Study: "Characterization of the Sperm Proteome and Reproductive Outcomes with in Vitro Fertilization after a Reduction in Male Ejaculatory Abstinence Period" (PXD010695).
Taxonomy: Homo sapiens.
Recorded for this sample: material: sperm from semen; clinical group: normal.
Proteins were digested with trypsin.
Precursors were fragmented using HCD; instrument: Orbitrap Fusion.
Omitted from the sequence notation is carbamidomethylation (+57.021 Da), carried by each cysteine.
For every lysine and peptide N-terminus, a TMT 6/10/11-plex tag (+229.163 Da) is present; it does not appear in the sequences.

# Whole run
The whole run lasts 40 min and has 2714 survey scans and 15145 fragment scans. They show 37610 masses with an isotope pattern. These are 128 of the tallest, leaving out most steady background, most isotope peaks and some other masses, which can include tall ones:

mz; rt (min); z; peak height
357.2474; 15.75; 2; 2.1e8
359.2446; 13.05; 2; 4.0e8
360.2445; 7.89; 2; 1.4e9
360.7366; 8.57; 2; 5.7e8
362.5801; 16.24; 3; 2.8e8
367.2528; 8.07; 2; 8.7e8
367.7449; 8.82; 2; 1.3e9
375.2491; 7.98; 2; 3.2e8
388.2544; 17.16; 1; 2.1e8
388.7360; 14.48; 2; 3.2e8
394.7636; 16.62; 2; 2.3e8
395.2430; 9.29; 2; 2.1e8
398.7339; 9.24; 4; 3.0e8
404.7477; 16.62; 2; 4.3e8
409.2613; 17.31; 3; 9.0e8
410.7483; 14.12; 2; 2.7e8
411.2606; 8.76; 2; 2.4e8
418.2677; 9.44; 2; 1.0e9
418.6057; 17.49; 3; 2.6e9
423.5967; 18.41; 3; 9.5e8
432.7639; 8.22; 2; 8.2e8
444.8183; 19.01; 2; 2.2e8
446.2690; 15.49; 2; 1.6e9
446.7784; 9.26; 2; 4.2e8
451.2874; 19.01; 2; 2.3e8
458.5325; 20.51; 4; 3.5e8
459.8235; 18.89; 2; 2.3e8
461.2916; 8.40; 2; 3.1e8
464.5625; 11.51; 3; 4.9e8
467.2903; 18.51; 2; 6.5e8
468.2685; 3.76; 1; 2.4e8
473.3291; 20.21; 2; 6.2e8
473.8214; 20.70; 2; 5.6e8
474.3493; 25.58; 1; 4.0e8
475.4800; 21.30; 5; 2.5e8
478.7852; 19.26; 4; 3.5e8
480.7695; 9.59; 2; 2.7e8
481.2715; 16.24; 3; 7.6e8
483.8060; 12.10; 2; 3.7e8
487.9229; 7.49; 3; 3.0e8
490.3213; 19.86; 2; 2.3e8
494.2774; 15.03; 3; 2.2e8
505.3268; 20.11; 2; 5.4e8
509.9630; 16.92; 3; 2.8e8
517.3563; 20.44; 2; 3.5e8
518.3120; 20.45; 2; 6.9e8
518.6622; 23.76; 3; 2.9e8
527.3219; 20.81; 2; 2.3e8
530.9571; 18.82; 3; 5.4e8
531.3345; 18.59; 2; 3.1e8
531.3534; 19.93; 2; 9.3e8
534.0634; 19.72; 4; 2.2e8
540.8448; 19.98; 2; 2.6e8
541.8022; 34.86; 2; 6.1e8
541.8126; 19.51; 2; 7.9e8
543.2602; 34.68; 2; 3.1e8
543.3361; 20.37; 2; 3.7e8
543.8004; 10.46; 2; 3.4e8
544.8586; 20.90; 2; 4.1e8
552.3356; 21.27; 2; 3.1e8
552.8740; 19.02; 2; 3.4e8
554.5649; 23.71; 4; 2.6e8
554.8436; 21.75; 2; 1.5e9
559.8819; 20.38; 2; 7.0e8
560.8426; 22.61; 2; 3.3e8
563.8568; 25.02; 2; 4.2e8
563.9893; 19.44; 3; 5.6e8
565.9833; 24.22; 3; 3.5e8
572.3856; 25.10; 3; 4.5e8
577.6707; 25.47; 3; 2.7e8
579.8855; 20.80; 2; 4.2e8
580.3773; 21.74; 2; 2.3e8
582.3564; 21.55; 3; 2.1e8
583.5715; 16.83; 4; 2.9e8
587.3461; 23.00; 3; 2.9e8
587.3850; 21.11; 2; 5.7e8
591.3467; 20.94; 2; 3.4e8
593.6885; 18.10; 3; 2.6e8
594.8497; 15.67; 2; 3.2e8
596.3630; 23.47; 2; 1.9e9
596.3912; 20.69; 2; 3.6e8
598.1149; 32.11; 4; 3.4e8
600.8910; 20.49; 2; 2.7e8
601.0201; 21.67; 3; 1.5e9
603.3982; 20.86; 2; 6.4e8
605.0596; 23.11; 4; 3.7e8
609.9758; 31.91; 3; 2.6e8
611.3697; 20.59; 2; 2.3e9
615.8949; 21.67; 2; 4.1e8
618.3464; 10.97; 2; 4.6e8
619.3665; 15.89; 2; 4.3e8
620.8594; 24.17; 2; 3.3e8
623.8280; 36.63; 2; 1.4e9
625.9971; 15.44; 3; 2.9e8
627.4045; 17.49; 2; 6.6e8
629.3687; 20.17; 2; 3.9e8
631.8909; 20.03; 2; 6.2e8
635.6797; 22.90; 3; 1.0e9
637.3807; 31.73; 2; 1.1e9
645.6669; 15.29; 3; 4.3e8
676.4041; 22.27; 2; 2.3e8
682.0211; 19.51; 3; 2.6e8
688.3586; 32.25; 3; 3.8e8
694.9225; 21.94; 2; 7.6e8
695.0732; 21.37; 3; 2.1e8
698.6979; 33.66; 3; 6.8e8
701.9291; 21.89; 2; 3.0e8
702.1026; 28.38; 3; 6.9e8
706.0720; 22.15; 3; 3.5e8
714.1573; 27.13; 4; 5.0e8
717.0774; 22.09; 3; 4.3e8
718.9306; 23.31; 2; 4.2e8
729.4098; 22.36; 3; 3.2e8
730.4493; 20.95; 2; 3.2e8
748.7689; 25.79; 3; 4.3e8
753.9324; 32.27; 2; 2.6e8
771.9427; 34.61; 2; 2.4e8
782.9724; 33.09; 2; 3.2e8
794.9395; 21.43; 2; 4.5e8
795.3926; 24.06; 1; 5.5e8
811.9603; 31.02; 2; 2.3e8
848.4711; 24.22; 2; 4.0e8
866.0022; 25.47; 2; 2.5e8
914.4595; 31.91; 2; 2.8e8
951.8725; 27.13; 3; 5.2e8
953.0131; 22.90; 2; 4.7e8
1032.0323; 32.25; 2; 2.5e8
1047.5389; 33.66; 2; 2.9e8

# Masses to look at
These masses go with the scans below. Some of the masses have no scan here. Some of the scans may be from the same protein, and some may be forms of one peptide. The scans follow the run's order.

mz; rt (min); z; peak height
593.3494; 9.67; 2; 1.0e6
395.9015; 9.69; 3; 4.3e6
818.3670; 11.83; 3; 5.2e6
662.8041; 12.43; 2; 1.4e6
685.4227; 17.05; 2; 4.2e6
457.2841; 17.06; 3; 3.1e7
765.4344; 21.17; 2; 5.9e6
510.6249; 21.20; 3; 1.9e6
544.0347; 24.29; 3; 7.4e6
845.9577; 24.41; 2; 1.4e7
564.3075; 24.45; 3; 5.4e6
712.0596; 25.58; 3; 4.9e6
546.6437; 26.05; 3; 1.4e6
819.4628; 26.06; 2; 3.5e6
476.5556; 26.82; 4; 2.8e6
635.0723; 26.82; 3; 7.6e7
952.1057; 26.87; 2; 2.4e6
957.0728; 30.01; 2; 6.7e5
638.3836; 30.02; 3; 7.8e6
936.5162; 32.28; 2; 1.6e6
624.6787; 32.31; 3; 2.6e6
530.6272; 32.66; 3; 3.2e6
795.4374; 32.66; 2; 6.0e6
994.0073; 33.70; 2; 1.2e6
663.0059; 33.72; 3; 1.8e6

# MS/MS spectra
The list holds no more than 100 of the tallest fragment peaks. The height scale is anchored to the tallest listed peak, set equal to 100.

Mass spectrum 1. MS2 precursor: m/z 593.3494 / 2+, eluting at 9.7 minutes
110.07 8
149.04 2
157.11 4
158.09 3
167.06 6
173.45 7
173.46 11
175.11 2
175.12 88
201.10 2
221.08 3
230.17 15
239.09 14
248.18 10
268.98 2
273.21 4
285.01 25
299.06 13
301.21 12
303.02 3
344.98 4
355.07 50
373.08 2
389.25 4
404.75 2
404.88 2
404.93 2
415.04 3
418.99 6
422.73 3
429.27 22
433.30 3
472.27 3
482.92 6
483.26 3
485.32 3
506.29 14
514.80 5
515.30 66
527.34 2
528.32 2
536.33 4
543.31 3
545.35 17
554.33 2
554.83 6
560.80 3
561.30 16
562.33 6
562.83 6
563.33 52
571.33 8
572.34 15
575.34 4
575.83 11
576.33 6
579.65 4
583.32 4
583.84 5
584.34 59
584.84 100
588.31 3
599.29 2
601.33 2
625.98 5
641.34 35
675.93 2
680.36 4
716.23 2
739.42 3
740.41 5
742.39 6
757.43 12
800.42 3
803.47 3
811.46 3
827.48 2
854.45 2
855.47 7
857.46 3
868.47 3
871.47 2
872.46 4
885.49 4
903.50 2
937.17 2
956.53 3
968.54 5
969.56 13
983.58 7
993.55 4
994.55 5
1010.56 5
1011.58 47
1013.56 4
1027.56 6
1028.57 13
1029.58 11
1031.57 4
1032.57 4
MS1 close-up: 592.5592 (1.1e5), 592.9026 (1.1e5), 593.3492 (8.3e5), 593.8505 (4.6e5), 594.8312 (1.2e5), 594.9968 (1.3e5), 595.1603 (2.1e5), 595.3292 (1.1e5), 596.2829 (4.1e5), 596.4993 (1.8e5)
Matched peaks: 175.12 (y1 +R) | 545.35 (y4 +TLR) | 757.43 (y6 +PD) | 885.49 (y7 +Q) | 301.21 (b1 +A) | 429.27 (b2 +Q) | 641.34 (b4 +PD) | 742.39 (b5 +T) | 855.47 (b6 +L) | 1011.58 (b7 +R) | 506.29 (b7^2) | 157.11 (y1-H2O) | 158.09 (y1-NH3) | 527.34 (y4-H2O) | 528.32 (y4-NH3) | 739.42 (y6-H2O) | 740.41 (y6-NH3) | 994.55 (b7-NH3) | 273.21 (a1) | 827.48 (a6) | 983.58 (a7) | 584.34 (parent-H2O^2) | 584.84 (parent-NH3^2) | 583.32 (int PDTLR) | 230.17 (cleaved tag)
Likeliest peptide: AQPDTLRR [95%]
From: Rho-related GTP-binding protein RhoG (RHOG, P84095)

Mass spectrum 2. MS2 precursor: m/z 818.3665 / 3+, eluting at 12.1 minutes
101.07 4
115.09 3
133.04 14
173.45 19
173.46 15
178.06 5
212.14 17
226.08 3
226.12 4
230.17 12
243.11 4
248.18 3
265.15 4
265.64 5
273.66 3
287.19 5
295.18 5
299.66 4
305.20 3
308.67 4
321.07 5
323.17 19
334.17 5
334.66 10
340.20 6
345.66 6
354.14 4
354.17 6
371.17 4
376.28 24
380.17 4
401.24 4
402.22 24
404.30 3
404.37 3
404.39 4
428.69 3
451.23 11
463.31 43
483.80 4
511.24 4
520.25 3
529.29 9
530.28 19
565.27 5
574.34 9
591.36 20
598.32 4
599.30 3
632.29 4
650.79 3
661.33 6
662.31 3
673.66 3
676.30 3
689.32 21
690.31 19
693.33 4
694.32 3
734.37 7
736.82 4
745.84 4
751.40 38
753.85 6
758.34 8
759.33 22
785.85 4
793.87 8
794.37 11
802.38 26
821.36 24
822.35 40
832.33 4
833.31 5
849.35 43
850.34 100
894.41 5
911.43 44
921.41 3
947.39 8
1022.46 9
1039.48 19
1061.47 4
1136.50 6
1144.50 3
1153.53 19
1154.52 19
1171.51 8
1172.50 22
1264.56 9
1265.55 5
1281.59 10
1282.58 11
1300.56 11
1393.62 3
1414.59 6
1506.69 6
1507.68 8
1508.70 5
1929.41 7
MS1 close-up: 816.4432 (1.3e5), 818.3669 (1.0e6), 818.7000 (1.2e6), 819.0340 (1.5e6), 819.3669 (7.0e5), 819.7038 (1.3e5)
Matched peaks: none made
Likeliest peptide: unknown

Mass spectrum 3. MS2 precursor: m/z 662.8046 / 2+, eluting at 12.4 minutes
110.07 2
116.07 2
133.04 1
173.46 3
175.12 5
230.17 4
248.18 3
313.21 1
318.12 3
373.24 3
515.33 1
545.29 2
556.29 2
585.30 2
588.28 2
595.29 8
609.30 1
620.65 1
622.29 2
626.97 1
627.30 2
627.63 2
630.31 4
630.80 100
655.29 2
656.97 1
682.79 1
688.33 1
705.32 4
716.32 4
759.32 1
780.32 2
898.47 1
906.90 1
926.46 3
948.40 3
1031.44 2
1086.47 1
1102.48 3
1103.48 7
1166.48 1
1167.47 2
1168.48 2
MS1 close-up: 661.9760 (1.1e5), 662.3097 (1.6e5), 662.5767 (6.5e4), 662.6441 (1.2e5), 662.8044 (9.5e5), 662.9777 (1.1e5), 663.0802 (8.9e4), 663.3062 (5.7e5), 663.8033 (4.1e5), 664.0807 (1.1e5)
Matched peaks: 175.12 (y1 +R) | 545.29 (y4 +PIC) | 705.32 (y5 +C) | 948.40 (y7 +NE) | 780.32 (b4) | 318.12 (y2-NH3) | 556.29 (b3-CH4SO) | 716.32 (b4-CH4SO) | 926.46 (b6-CH4SO) | 630.80 (parent-CH4SO^2) | 133.04 (imm. C(cam)) | 230.17 (cleaved tag)
Likeliest peptide: M(ox)NECPICR [90%]
From: E3 ubiquitin-protein ligase rififylin (RFFL, Q8WZ73)

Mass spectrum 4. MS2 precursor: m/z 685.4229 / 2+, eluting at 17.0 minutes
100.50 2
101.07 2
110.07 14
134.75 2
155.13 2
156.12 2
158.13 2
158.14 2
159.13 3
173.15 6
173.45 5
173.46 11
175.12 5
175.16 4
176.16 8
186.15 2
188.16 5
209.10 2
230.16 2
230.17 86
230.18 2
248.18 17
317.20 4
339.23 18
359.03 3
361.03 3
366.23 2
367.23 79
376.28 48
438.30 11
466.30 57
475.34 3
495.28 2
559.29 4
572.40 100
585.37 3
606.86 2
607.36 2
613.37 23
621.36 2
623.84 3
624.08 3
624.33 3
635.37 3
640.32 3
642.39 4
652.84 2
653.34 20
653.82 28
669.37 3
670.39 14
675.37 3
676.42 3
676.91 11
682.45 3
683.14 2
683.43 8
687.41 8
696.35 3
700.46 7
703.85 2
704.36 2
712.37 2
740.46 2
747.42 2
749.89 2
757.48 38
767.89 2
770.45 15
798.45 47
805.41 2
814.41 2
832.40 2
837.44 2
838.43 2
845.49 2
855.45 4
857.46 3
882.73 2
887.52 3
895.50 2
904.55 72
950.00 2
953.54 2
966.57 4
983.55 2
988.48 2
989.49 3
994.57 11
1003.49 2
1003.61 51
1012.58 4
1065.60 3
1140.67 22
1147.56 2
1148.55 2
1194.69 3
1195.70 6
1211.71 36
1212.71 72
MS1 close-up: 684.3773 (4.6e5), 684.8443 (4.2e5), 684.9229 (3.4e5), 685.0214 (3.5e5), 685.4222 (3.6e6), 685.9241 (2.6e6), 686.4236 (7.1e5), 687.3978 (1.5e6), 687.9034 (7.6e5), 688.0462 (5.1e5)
Matched peaks: 376.28 (y1 +K) | 475.34 (y2 +V) | 572.40 (y3 +P) | 700.46 (y4 +Q) | 757.48 (y5 +G) | 904.55 (y6 +F) | 1003.61 (y7 +V) | 367.23 (b1 +H) | 466.30 (b2 +V) | 613.37 (b3 +F) | 670.39 (b4 +G) | 798.45 (b5 +Q) | 895.50 (b6 +P) | 994.57 (b7 +V) | 682.45 (y4-H2O) | 683.43 (y4-NH3) | 887.52 (y6-NH3) | 339.23 (a1) | 438.30 (a2) | 585.37 (a3) | 642.39 (a4) | 770.45 (a5) | 966.57 (a7) | 676.42 (parent-H2O^2) | 676.91 (parent-NH3^2) | 101.07 (imm. Q) | 110.07 (imm. H) | 230.17 (cleaved tag)
Likeliest peptide: HVFGQPVK [99%]
From: Coronin-1B (CORO1B, Q9BR76)

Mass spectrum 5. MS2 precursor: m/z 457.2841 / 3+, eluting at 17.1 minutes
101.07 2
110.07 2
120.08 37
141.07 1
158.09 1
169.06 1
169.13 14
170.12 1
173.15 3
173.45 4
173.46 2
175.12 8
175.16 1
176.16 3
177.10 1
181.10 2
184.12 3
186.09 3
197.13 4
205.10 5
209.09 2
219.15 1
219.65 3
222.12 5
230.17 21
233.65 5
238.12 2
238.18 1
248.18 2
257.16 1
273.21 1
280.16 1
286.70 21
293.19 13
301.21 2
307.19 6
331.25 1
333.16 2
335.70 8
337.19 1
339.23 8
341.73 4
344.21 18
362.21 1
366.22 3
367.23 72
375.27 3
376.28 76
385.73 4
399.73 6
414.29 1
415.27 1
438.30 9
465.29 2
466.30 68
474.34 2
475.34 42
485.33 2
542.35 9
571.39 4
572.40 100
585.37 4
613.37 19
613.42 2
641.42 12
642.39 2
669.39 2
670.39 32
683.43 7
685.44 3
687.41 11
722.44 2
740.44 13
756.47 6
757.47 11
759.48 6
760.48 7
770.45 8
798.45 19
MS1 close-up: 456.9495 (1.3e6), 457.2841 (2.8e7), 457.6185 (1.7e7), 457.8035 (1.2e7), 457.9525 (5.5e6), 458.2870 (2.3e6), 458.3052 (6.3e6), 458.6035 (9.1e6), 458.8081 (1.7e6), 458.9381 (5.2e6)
Same neutral mass as scan 4, at another charge and at about the same time. The peaks in common include scan 4's b2, b3, b4, b5, y1, y2, y3 and y5.
Matched peaks: 376.28 (y1 +K) | 475.34 (y2 +V) | 238.18 (y2^2) | 572.40 (y3 +P) | 286.70 (y3^2) | 757.47 (y5 +GQ) | 367.23 (b1 +H) | 184.12 (b1^2) | 466.30 (b2 +V) | 233.65 (b2^2) | 613.37 (b3 +F) | 307.19 (b3^2) | 670.39 (b4 +G) | 335.70 (b4^2) | 798.45 (b5 +Q) | 399.73 (b5^2) | 683.43 (y4-NH3) | 740.44 (y5-NH3) | 339.23 (a1) | 438.30 (a2) | 585.37 (a3) | 642.39 (a4) | 770.45 (a5) | 158.09 (int GQ-CO) | 169.13 (int PV-CO) | 177.10 (int FG-CO) | 186.09 (int GQ) | 197.13 (int PV) | 205.10 (int FG) | 333.16 (int FGQ) | 101.07 (imm. Q) | 110.07 (imm. H) | 120.08 (imm. F) | 230.17 (cleaved tag)
Likeliest peptide: HVFGQPVK [99%]
From: Coronin-1B (CORO1B, Q9BR76)

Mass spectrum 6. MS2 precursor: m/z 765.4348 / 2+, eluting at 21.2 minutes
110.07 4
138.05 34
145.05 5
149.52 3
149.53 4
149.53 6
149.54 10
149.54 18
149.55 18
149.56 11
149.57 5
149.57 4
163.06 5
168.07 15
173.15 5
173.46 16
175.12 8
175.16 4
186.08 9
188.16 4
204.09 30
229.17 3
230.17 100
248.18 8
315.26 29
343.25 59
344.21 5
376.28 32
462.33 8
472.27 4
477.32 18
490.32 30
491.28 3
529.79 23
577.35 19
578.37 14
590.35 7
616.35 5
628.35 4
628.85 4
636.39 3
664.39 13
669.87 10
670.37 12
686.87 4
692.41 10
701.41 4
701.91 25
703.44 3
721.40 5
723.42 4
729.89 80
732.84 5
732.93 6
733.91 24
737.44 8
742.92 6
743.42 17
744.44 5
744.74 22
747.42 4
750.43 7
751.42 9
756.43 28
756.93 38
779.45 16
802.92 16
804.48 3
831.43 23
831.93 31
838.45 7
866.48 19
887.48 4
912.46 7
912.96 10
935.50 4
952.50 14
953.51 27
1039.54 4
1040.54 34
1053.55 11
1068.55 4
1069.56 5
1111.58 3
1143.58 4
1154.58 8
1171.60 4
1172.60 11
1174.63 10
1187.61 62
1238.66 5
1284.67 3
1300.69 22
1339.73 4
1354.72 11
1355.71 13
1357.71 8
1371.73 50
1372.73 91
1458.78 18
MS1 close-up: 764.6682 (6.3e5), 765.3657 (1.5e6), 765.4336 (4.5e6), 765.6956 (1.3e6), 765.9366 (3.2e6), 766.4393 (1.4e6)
Matched peaks: 376.28 (y1 +K) | 477.32 (y2 +T) | 578.37 (y3 +T) | 692.41 (y4 +N) | 779.45 (y5 +S) | 866.48 (y6 +S) | 953.51 (y7 +S) | 1040.54 (y8 +S) | 1187.61 (y9 +F) | 343.25 (b1 +L) | 490.32 (b2 +F) | 577.35 (b3 +S) | 664.39 (b4 +S) | 751.42 (b5 +S) | 838.45 (b6 +S) | 952.50 (b7 +N) | 1053.55 (b8 +T) | 1154.58 (b9 +T) | 935.50 (y7-H2O) | 315.26 (a1) | 462.33 (a2) | 636.39 (a4) | 723.42 (a5) | 756.43 (parent-H2O^2) | 756.93 (parent-NH3^2) | 230.17 (cleaved tag)
Likeliest peptide: LFSSSSNTTK [99%]
From: C-Jun-amino-terminal kinase-interacting protein 4 (SPAG9, O60271)

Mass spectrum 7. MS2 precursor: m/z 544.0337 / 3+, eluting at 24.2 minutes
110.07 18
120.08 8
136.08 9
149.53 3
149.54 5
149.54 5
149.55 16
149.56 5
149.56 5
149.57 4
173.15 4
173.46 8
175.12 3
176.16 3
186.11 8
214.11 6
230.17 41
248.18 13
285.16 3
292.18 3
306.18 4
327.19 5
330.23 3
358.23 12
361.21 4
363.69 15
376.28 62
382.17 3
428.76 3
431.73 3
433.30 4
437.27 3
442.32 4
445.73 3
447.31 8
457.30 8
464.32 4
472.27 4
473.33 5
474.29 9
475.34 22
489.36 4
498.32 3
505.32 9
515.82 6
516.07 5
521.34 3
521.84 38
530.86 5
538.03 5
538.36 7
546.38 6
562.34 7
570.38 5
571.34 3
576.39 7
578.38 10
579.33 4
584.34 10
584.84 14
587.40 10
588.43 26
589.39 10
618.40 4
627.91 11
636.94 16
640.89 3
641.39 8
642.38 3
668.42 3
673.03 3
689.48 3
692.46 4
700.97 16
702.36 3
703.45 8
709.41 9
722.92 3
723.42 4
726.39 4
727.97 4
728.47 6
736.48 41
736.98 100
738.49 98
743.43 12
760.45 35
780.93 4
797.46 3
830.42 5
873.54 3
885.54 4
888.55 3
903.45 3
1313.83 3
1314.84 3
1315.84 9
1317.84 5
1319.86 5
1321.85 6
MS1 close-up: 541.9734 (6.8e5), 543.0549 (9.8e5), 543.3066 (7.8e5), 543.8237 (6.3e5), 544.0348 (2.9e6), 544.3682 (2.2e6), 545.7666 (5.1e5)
Matched peaks: 376.28 (y1 +K) | 475.34 (y2 +V) | 588.43 (y3 +L) | 703.45 (y4 +D) | 530.86 (y5^2 +K) | 587.40 (y6^2 +L) | 636.94 (y7^2 +V) | 358.23 (b1 +Q) | 457.30 (b2 +V) | 570.38 (b3 +L) | 464.32 (b4^2 +K) | 521.84 (b5^2 +D) | 578.38 (b6^2 +L) | 627.91 (b7^2 +V) | 330.23 (a1) | 538.03 (parent-H2O^3) | 538.36 (parent-NH3^3) | 230.17 (cleaved tag)
Likeliest peptide: QVLKDLVK [99%]
From: Eukaryotic translation initiation factor 3 subunit E (EIF3E, P60228)

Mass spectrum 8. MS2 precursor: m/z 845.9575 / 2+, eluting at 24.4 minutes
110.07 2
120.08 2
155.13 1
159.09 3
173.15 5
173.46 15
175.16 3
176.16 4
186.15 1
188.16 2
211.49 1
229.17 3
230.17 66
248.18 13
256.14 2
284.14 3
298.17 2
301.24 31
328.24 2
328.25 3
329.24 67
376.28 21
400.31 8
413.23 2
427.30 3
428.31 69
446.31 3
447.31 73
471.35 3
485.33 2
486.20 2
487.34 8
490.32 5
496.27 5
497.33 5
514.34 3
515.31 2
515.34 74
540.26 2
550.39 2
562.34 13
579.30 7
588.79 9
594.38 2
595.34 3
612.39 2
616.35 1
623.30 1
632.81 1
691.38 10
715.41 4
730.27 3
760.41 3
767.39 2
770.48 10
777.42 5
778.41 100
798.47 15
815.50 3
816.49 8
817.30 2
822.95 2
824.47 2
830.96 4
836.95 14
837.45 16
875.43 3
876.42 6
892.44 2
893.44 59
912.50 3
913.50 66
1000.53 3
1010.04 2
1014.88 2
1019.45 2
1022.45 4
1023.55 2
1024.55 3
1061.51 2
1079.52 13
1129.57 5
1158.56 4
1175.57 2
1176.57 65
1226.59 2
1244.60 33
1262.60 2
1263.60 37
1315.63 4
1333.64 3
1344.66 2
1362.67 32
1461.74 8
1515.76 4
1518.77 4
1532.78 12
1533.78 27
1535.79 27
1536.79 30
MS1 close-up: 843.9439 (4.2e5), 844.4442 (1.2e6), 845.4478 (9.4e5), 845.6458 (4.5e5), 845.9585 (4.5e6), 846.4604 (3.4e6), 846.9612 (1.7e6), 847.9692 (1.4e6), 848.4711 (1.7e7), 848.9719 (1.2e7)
Matched peaks: 376.28 (y1 +K) | 447.31 (y2 +A) | 562.34 (y3 +D) | 691.38 (y4 +E) | 778.41 (y5 +S) | 893.44 (y6 +N(deam)) | 1079.52 (y7 +W) | 540.26 (y7^2) | 1176.57 (y8 +P) | 588.79 (y8^2) | 1263.60 (y9 +S) | 1362.67 (y10 +V) | 329.24 (b1 +V) | 428.31 (b2 +V) | 515.34 (b3 +S) | 612.39 (b4 +P) | 798.47 (b5 +W) | 913.50 (b6 +N(deam)) | 1000.53 (b7 +S) | 1129.57 (b8 +E) | 1244.60 (b9 +D) | 1315.63 (b10 +A) | 760.41 (y5-H2O) | 875.43 (y6-H2O) | 876.42 (y6-NH3) | 1061.51 (y7-H2O) | 1158.56 (y8-H2O) | 623.30 (y9-H2O^2) | 1344.66 (y10-H2O) | 497.33 (b3-H2O) | 594.38 (b4-H2O) | 1226.59 (b9-H2O) | 301.24 (a1) | 400.31 (a2) | 487.34 (a3) | 770.48 (a5) | 836.95 (parent-H2O^2) | 256.14 (int PW-CO) | 284.14 (int PW) | 486.20 (int SPWN(deam)) | 730.27 (int PWN(deam)SED) | 159.09 (imm. W) | 230.17 (cleaved tag) | 837.45 (parent-H2O^2 13C)
Likeliest peptide: VVSPWN(deam)SEDAK [99%]
From: Pyruvate dehydrogenase E1 component subunit beta, mitochondrial (PDHB, P11177)

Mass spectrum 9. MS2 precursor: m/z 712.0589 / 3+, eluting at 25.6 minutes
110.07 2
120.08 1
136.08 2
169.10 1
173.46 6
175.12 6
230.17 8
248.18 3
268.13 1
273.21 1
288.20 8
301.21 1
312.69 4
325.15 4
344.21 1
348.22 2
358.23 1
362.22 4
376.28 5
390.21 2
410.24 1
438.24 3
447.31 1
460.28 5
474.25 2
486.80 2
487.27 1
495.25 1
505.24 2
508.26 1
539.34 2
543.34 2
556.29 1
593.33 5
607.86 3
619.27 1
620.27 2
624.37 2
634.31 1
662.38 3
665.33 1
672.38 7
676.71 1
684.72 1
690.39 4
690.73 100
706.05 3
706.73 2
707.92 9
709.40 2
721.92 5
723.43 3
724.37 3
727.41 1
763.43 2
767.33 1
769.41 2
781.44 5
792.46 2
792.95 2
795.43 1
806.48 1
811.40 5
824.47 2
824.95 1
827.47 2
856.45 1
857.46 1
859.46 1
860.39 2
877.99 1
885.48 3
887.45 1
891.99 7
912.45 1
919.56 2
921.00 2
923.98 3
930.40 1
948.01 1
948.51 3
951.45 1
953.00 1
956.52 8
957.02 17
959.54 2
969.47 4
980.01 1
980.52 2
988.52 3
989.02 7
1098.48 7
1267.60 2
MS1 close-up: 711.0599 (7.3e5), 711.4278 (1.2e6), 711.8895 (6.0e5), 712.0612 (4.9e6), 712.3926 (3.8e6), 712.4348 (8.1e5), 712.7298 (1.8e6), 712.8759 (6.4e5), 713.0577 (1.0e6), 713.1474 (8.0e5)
Matched peaks: 175.12 (y1 +R) | 288.20 (y2 +L) | 301.21 (b1 +A) | 358.23 (b2 +G) | 486.80 (b6^2) | 543.34 (b7^2 +L) | 607.86 (b8^2 +E) | 672.38 (b9^2 +E) | 721.92 (b10^2 +V) | 795.43 (b11^2 +M(ox)) | 859.46 (b12^2 +Q) | 923.98 (b13^2 +E) | 980.52 (b14^2 +L) | 727.41 (y6-CH4SO) | 856.45 (y7-CH4SO) | 273.21 (a1) | 690.73 (parent-CH4SO^3) | 706.05 (parent-H2O^3) | 230.17 (cleaved tag)
Likeliest peptide: AGEAGKLEEVM(ox)QELR [90%]
From: Coronin-1B (CORO1B, Q9BR76)

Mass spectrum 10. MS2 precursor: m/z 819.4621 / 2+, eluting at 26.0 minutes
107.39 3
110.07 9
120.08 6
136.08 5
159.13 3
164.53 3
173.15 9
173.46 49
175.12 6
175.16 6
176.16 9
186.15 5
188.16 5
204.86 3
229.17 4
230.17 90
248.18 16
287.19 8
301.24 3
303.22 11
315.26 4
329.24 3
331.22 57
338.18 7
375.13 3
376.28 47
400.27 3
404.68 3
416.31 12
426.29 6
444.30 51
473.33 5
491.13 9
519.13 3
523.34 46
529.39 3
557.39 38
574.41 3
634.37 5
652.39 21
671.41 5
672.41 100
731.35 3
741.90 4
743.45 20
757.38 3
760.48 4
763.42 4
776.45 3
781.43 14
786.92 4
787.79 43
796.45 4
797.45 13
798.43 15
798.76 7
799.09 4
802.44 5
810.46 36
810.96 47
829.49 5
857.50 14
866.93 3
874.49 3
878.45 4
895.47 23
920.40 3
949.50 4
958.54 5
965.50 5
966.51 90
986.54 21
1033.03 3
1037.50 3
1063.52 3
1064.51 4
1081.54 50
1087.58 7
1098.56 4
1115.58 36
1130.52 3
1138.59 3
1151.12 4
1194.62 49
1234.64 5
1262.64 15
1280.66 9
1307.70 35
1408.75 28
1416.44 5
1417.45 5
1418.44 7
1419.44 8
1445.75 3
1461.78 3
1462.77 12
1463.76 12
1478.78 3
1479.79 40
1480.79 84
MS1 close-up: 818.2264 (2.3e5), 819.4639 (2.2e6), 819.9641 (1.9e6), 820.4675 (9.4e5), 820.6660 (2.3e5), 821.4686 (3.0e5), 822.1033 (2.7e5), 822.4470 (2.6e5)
Matched peaks: 376.28 (y1 +K) | 523.34 (y2 +F) | 652.39 (y3 +E) | 781.43 (y4 +E) | 895.47 (y5 +N) | 966.51 (y6 +A) | 1081.54 (y7 +D) | 1194.62 (y8 +L) | 1307.70 (y9 +I) | 331.22 (b1 +T) | 444.30 (b2 +I) | 557.39 (b3 +L) | 672.41 (b4 +D) | 743.45 (b5 +A) | 857.50 (b6 +N) | 986.54 (b7 +E) | 1115.58 (b8 +E) | 1262.64 (b9 +F) | 634.37 (y3-H2O) | 763.42 (y4-H2O) | 878.45 (y5-NH3) | 1063.52 (y7-H2O) | 1064.51 (y7-NH3) | 426.29 (b2-H2O) | 1098.56 (b8-NH3) | 303.22 (a1) | 416.31 (a2) | 529.39 (a3) | 829.49 (a6) | 958.54 (a7) | 1087.58 (a8) | 1234.64 (a9) | 810.46 (parent-H2O^2) | 810.96 (parent-NH3^2) | 120.08 (imm. F) | 230.17 (cleaved tag)
Likeliest peptide: TILDANEEFK [99%]
From: Vesicle transport protein SEC20 (BNIP1, Q12981)

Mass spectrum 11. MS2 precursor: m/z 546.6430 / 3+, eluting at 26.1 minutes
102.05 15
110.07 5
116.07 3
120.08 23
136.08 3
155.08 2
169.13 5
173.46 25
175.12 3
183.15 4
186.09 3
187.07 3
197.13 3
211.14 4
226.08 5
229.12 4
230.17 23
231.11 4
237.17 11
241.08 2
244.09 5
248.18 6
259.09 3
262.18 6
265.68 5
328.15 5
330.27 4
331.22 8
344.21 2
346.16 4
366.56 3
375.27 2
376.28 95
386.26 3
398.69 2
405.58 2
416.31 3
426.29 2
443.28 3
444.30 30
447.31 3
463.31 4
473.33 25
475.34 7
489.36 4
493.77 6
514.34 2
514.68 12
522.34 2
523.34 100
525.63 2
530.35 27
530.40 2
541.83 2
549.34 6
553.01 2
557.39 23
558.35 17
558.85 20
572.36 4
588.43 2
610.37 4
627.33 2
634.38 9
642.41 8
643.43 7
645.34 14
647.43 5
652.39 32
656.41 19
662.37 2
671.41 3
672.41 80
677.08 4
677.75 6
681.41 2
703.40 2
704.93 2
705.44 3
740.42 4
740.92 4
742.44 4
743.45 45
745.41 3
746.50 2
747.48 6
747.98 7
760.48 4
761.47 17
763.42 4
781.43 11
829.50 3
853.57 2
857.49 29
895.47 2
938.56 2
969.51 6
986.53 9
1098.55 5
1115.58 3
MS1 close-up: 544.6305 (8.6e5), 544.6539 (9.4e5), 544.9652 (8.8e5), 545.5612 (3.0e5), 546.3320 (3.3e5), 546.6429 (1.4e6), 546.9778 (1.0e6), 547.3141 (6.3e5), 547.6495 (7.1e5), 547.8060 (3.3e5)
The same neutral mass as scan 10, in a different charge state and at about the same time. The peaks in common include scan 10's b6, b7, b8, y1, y2, y3, y4 and y5.
Matched peaks: 376.28 (y1 +K) | 523.34 (y2 +F) | 262.18 (y2^2) | 652.39 (y3 +E) | 781.43 (y4 +E) | 895.47 (y5 +N) | 331.22 (b1 +T) | 444.30 (b2 +I) | 557.39 (b3 +L) | 672.41 (b4 +D) | 743.45 (b5 +A) | 857.49 (b6 +N) | 986.53 (b7 +E) | 1115.58 (b8 +E) | 634.38 (y3-H2O) | 763.42 (y4-H2O) | 426.29 (b2-H2O) | 969.51 (b7-NH3) | 1098.55 (b8-NH3) | 416.31 (a2) | 829.50 (a6) | 186.09 (int AN) | 187.07 (int DA) | 226.08 (int NE-H2O) | 229.12 (int LD) | 241.08 (int EE-H2O) | 244.09 (int NE) | 259.09 (int EE) | 102.05 (imm. E) | 120.08 (imm. F) | 230.17 (cleaved tag)
Likeliest peptide: TILDANEEFK [99%]
From: Vesicle transport protein SEC20 (BNIP1, Q12981)

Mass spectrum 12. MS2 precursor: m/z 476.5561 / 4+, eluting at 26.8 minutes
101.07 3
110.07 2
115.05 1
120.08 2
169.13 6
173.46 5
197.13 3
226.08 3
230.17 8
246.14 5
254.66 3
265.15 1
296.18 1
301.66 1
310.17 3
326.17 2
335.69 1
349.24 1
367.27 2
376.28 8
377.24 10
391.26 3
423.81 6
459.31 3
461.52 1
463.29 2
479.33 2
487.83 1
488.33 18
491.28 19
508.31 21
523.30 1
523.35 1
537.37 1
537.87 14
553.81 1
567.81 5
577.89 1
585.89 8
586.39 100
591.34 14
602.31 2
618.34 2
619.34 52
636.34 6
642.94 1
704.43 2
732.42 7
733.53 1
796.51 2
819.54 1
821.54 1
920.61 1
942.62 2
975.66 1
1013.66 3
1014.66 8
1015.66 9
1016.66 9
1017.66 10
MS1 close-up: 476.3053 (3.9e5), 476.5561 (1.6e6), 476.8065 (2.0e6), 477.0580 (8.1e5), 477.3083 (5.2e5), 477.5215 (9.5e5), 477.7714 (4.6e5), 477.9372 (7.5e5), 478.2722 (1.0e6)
Matched peaks: 376.28 (y1 +K) | 733.53 (y2 +K) | 367.27 (y2^2) | 423.81 (y3^2 +L) | 975.66 (y4 +E) | 488.33 (y4^2) | 537.87 (y5^2 +V) | 586.39 (y6^2 +P) | 391.26 (y6^3) | 642.94 (y7^2 +L) | 377.24 (b1 +F) | 491.28 (b2 +N) | 619.34 (b3 +Q) | 732.42 (b4 +L) | 479.33 (y4-H2O^2) | 602.31 (b3-NH3) | 349.24 (a1) | 463.29 (a2) | 591.34 (a3) | 704.43 (a4) | 169.13 (int PV-CO) | 197.13 (int PV) | 326.17 (int PVE) | 796.51 (int PVELK) | 101.07 (imm. Q) | 120.08 (imm. F) | 230.17 (cleaved tag)
Likeliest peptide: FNQLPVELKK [99%]
From: Palmitoyl-protein thioesterase ABHD10, mitochondrial (ABHD10, Q9NUJ1)

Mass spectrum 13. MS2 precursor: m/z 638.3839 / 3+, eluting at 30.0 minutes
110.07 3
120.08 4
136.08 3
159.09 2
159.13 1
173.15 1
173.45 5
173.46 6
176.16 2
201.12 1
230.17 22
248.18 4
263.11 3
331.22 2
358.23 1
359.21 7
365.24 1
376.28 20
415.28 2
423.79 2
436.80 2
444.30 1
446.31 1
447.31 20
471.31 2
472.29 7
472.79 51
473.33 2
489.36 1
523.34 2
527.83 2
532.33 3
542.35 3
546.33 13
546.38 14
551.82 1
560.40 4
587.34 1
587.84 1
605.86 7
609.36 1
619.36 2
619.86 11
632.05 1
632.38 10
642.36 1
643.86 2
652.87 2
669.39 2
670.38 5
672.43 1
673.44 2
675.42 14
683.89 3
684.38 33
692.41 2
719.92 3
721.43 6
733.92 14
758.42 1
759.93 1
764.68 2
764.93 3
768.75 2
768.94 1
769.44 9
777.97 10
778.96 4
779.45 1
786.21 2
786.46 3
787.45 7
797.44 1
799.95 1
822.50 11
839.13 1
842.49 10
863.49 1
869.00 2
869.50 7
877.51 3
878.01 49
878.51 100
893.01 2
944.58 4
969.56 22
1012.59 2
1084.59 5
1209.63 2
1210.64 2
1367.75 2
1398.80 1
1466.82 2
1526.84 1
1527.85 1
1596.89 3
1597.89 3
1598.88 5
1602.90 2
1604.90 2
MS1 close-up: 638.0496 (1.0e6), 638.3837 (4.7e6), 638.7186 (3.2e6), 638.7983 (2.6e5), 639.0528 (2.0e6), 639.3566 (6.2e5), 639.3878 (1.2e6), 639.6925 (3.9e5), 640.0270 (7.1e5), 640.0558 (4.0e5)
Matched peaks: 376.28 (y1 +K) | 447.31 (y2 +A) | 546.38 (y3 +V) | 675.42 (y4 +E) | 822.50 (y5 +F) | 969.56 (y6 +F) | 1084.59 (y7 +D) | 721.43 (y8^2 +K) | 777.97 (y9^2 +I) | 359.21 (b1 +E) | 472.29 (b2 +I) | 415.28 (b3^2 +K) | 944.58 (b4 +D) | 472.79 (b4^2) | 546.33 (b5^2 +F) | 619.86 (b6^2 +F) | 1367.75 (b7 +E) | 684.38 (b7^2) | 1466.82 (b8 +V) | 733.92 (b8^2) | 769.44 (b9^2 +A) | 331.22 (a1) | 444.30 (a2) | 632.38 (parent-H2O^3) | 120.08 (imm. F) | 230.17 (cleaved tag)
Likeliest peptide: EIKDFFEVAK [99%]
From: Exocyst complex component 1 (EXOC1, Q9NV70)

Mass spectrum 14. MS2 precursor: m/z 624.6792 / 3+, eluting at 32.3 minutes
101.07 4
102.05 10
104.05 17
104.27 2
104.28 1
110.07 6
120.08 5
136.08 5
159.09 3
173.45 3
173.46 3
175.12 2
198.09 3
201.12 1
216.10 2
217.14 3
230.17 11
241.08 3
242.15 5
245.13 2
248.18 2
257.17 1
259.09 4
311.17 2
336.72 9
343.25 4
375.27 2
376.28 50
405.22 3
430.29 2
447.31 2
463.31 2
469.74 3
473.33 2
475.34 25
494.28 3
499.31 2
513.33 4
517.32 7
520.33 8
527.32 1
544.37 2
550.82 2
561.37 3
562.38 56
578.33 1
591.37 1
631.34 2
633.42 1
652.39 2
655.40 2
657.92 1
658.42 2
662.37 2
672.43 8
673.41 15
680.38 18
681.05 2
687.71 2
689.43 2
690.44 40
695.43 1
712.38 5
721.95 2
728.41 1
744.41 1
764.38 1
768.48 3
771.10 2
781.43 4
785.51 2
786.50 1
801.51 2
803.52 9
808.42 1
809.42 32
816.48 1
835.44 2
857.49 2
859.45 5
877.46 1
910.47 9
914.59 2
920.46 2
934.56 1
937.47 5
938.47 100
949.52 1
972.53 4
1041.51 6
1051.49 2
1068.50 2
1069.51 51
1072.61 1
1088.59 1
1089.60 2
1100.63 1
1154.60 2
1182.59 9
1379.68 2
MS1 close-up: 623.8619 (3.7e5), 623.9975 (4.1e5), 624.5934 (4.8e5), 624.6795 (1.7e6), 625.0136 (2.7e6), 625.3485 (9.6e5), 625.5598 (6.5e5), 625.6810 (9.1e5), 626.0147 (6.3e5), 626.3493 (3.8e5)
Matched peaks: 376.28 (y1 +K) | 475.34 (y2 +V) | 562.38 (y3 +S) | 690.44 (y4 +Q) | 803.52 (y5 +L) | 934.56 (y6 +M) | 343.25 (b1 +L) | 430.29 (b2 +S) | 517.32 (b3 +S) | 680.38 (b4 +Y) | 809.42 (b5 +E) | 938.47 (b6 +E) | 1069.51 (b7 +M) | 1182.59 (b8 +L) | 544.37 (y3-H2O) | 672.43 (y4-H2O) | 673.41 (y4-NH3) | 336.72 (y4-H2O^2) | 785.51 (y5-H2O) | 499.31 (b3-H2O) | 662.37 (b4-H2O) | 920.46 (b6-H2O) | 1051.49 (b7-H2O) | 1379.68 (b10-H2O) | 652.39 (a4) | 781.43 (a5) | 910.47 (a6) | 1041.51 (a7) | 1154.60 (a8) | 198.09 (int QS-H2O) | 216.10 (int QS) | 217.14 (int ML-CO) | 241.08 (int EE-H2O) | 242.15 (int LQ) | 245.13 (int ML) | 259.09 (int EE) | 101.07 (imm. Q) | 102.05 (imm. E) | 104.05 (imm. M) | 136.08 (imm. Y) | 230.17 (cleaved tag)
Likeliest peptide: LSSYEEMLQSVK [99%]
From: Exocyst complex component 1 (EXOC1, Q9NV70)

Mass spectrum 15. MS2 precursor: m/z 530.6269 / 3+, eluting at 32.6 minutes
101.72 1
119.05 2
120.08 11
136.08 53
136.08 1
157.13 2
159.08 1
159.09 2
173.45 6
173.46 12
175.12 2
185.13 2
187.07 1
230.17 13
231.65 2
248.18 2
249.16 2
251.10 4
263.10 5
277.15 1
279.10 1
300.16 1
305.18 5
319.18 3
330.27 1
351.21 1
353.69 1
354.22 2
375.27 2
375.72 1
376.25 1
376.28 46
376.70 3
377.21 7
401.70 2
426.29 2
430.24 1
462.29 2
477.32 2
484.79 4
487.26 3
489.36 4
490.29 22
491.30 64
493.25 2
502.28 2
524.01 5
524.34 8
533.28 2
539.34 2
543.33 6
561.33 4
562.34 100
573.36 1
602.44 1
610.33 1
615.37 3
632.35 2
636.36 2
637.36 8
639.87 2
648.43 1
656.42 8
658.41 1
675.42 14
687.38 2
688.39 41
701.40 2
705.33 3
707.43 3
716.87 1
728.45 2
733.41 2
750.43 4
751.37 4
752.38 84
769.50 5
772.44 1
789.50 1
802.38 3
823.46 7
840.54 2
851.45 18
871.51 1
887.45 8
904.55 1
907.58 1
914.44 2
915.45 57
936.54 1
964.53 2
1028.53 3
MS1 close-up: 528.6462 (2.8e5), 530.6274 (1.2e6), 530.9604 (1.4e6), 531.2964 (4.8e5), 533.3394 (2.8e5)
Matched peaks: 376.28 (y1 +K) | 491.30 (y2 +D) | 562.34 (y3 +A) | 675.42 (y4 +L) | 377.21 (b1 +M(ox)) | 490.29 (b2 +L) | 637.36 (b3 +F) | 752.38 (b4 +D) | 915.45 (b5 +Y) | 1028.53 (b6 +L) | 426.29 (b2-CH4SO) | 573.36 (b3-CH4SO) | 688.39 (b4-CH4SO) | 851.45 (b5-CH4SO) | 964.53 (b6-CH4SO) | 462.29 (a2) | 887.45 (a5) | 157.13 (int LA-CO) | 159.08 (int AD-CO) | 185.13 (int LA) | 187.07 (int AD) | 249.16 (int YL-CO) | 251.10 (int DY-CO) | 263.10 (int FD) | 277.15 (int YL) | 279.10 (int DY) | 300.16 (int LAD) | 120.08 (imm. F) | 136.08 (imm. Y) | 230.17 (cleaved tag)
Likeliest peptide: M(ox)LFDYLADK [99%]
From: Eukaryotic translation initiation factor 3 subunit E (EIF3E, P60228)

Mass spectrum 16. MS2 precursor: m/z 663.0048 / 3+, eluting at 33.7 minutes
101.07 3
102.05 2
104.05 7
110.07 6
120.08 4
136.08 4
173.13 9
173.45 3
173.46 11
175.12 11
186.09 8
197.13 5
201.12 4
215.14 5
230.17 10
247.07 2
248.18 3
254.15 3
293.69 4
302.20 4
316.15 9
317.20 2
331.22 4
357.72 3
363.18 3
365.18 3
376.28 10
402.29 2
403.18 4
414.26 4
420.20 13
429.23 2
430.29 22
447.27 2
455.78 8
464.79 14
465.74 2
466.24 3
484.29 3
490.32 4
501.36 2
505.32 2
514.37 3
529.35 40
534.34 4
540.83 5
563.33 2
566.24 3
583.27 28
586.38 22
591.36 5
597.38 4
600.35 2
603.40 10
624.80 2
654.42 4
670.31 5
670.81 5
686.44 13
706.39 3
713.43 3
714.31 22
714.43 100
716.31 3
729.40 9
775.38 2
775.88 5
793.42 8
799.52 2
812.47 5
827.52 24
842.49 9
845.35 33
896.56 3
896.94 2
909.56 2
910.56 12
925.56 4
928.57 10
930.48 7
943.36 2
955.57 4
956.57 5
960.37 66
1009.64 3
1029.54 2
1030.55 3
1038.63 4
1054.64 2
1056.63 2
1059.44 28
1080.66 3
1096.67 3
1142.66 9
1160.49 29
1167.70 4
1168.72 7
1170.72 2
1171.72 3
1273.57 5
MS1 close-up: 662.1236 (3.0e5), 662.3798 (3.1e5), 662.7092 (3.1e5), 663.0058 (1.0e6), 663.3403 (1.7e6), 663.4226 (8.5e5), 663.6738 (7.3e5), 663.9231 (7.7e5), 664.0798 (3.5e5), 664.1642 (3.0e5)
Matched peaks: 175.12 (y1 +R) | 363.18 (y3 +GM) | 420.20 (y4 +G) | 583.27 (y5 +Y) | 714.31 (y6 +M) | 845.35 (y7 +M) | 960.37 (y8 +D) | 1059.44 (y9 +V) | 1160.49 (y10 +T) | 1273.57 (y11 +I) | 331.22 (b1 +T) | 430.29 (b2 +V) | 529.35 (b3 +V) | 586.38 (b4 +G) | 714.43 (b5 +Q) | 827.52 (b6 +I) | 928.57 (b7 +T) | 1142.66 (b9 +VD) | 403.18 (y4-NH3) | 566.24 (y5-NH3) | 910.56 (b7-H2O) | 402.29 (a2) | 501.36 (a3) | 686.44 (a5) | 799.52 (a6) | 173.13 (int TV-CO) | 186.09 (int GQ) | 197.13 (int IT-H2O) | 201.12 (int TV) | 215.14 (int IT) | 247.07 (int DM) | 316.15 (int TVD) | 429.23 (int ITVD) | 101.07 (imm. Q) | 104.05 (imm. M) | 136.08 (imm. Y) | 230.17 (cleaved tag)
Likeliest peptide: TVVGQITVDMMYGGMR [99%]
From: Citrate synthase, mitochondrial (CS, O75390)
Likely also present: SLGPVELLLR (2+), giving 514.37 (y4) | 812.47 (b6) | 896.56 (y8) | 925.56 (b7) | 1009.64 (y9) | 1038.63 (b8)

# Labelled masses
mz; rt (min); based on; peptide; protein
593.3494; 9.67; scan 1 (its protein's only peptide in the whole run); AQPDTLRR; RHOG (rests on one peptide)
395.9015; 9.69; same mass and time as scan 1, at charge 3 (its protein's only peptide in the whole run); AQPDTLRR; RHOG (rests on one peptide)
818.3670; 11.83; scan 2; not assigned; -
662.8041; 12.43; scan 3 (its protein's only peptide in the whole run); M(ox)NECPICR; RFFL (rests on one peptide)
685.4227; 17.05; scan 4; HVFGQPVK; CORO1B
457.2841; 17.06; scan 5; HVFGQPVK; CORO1B
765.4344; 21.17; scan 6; LFSSSSNTTK; SPAG9
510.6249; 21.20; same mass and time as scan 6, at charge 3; LFSSSSNTTK; SPAG9
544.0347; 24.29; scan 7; QVLKDLVK; EIF3E
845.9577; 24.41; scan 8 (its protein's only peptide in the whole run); VVSPWN(deam)SEDAK; PDHB (rests on one peptide)
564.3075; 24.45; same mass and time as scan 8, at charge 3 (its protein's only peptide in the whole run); VVSPWN(deam)SEDAK; PDHB (rests on one peptide)
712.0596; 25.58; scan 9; AGEAGKLEEVM(ox)QELR; CORO1B
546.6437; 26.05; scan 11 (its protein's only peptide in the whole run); TILDANEEFK; BNIP1 (rests on one peptide)
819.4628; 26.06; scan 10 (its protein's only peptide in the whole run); TILDANEEFK; BNIP1 (rests on one peptide)
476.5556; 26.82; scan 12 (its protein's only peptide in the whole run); FNQLPVELKK; ABHD10 (rests on one peptide)
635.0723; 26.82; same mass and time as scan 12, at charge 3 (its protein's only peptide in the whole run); FNQLPVELKK; ABHD10 (rests on one peptide)
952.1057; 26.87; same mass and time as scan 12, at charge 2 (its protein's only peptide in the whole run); FNQLPVELKK; ABHD10 (rests on one peptide)
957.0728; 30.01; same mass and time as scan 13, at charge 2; EIKDFFEVAK; EXOC1
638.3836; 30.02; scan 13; EIKDFFEVAK; EXOC1
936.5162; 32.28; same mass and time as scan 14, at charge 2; LSSYEEMLQSVK; EXOC1
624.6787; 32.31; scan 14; LSSYEEMLQSVK; EXOC1
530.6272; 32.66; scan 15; M(ox)LFDYLADK; EIF3E
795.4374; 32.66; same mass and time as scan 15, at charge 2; M(ox)LFDYLADK; EIF3E
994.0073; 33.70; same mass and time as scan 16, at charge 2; TVVGQITVDMMYGGMR; CS
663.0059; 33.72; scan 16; TVVGQITVDMMYGGMR; CS

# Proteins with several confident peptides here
- Scans 4, 5 and 9: 2 peptides of Coronin-1B (CORO1B, Q9BR76). These scans cover residues 14-21 and 447-461 of its 489 residues.
- Scans 7 and 15: 2 peptides of Eukaryotic translation initiation factor 3 subunit E (EIF3E, P60228). These scans cover residues 112-120 and 272-279 of its 445 residues.
- Scans 13 and 14: 2 peptides of Exocyst complex component 1 (EXOC1, Q9NV70). These scans cover residues 235-246 and 421-430 of its 894 residues.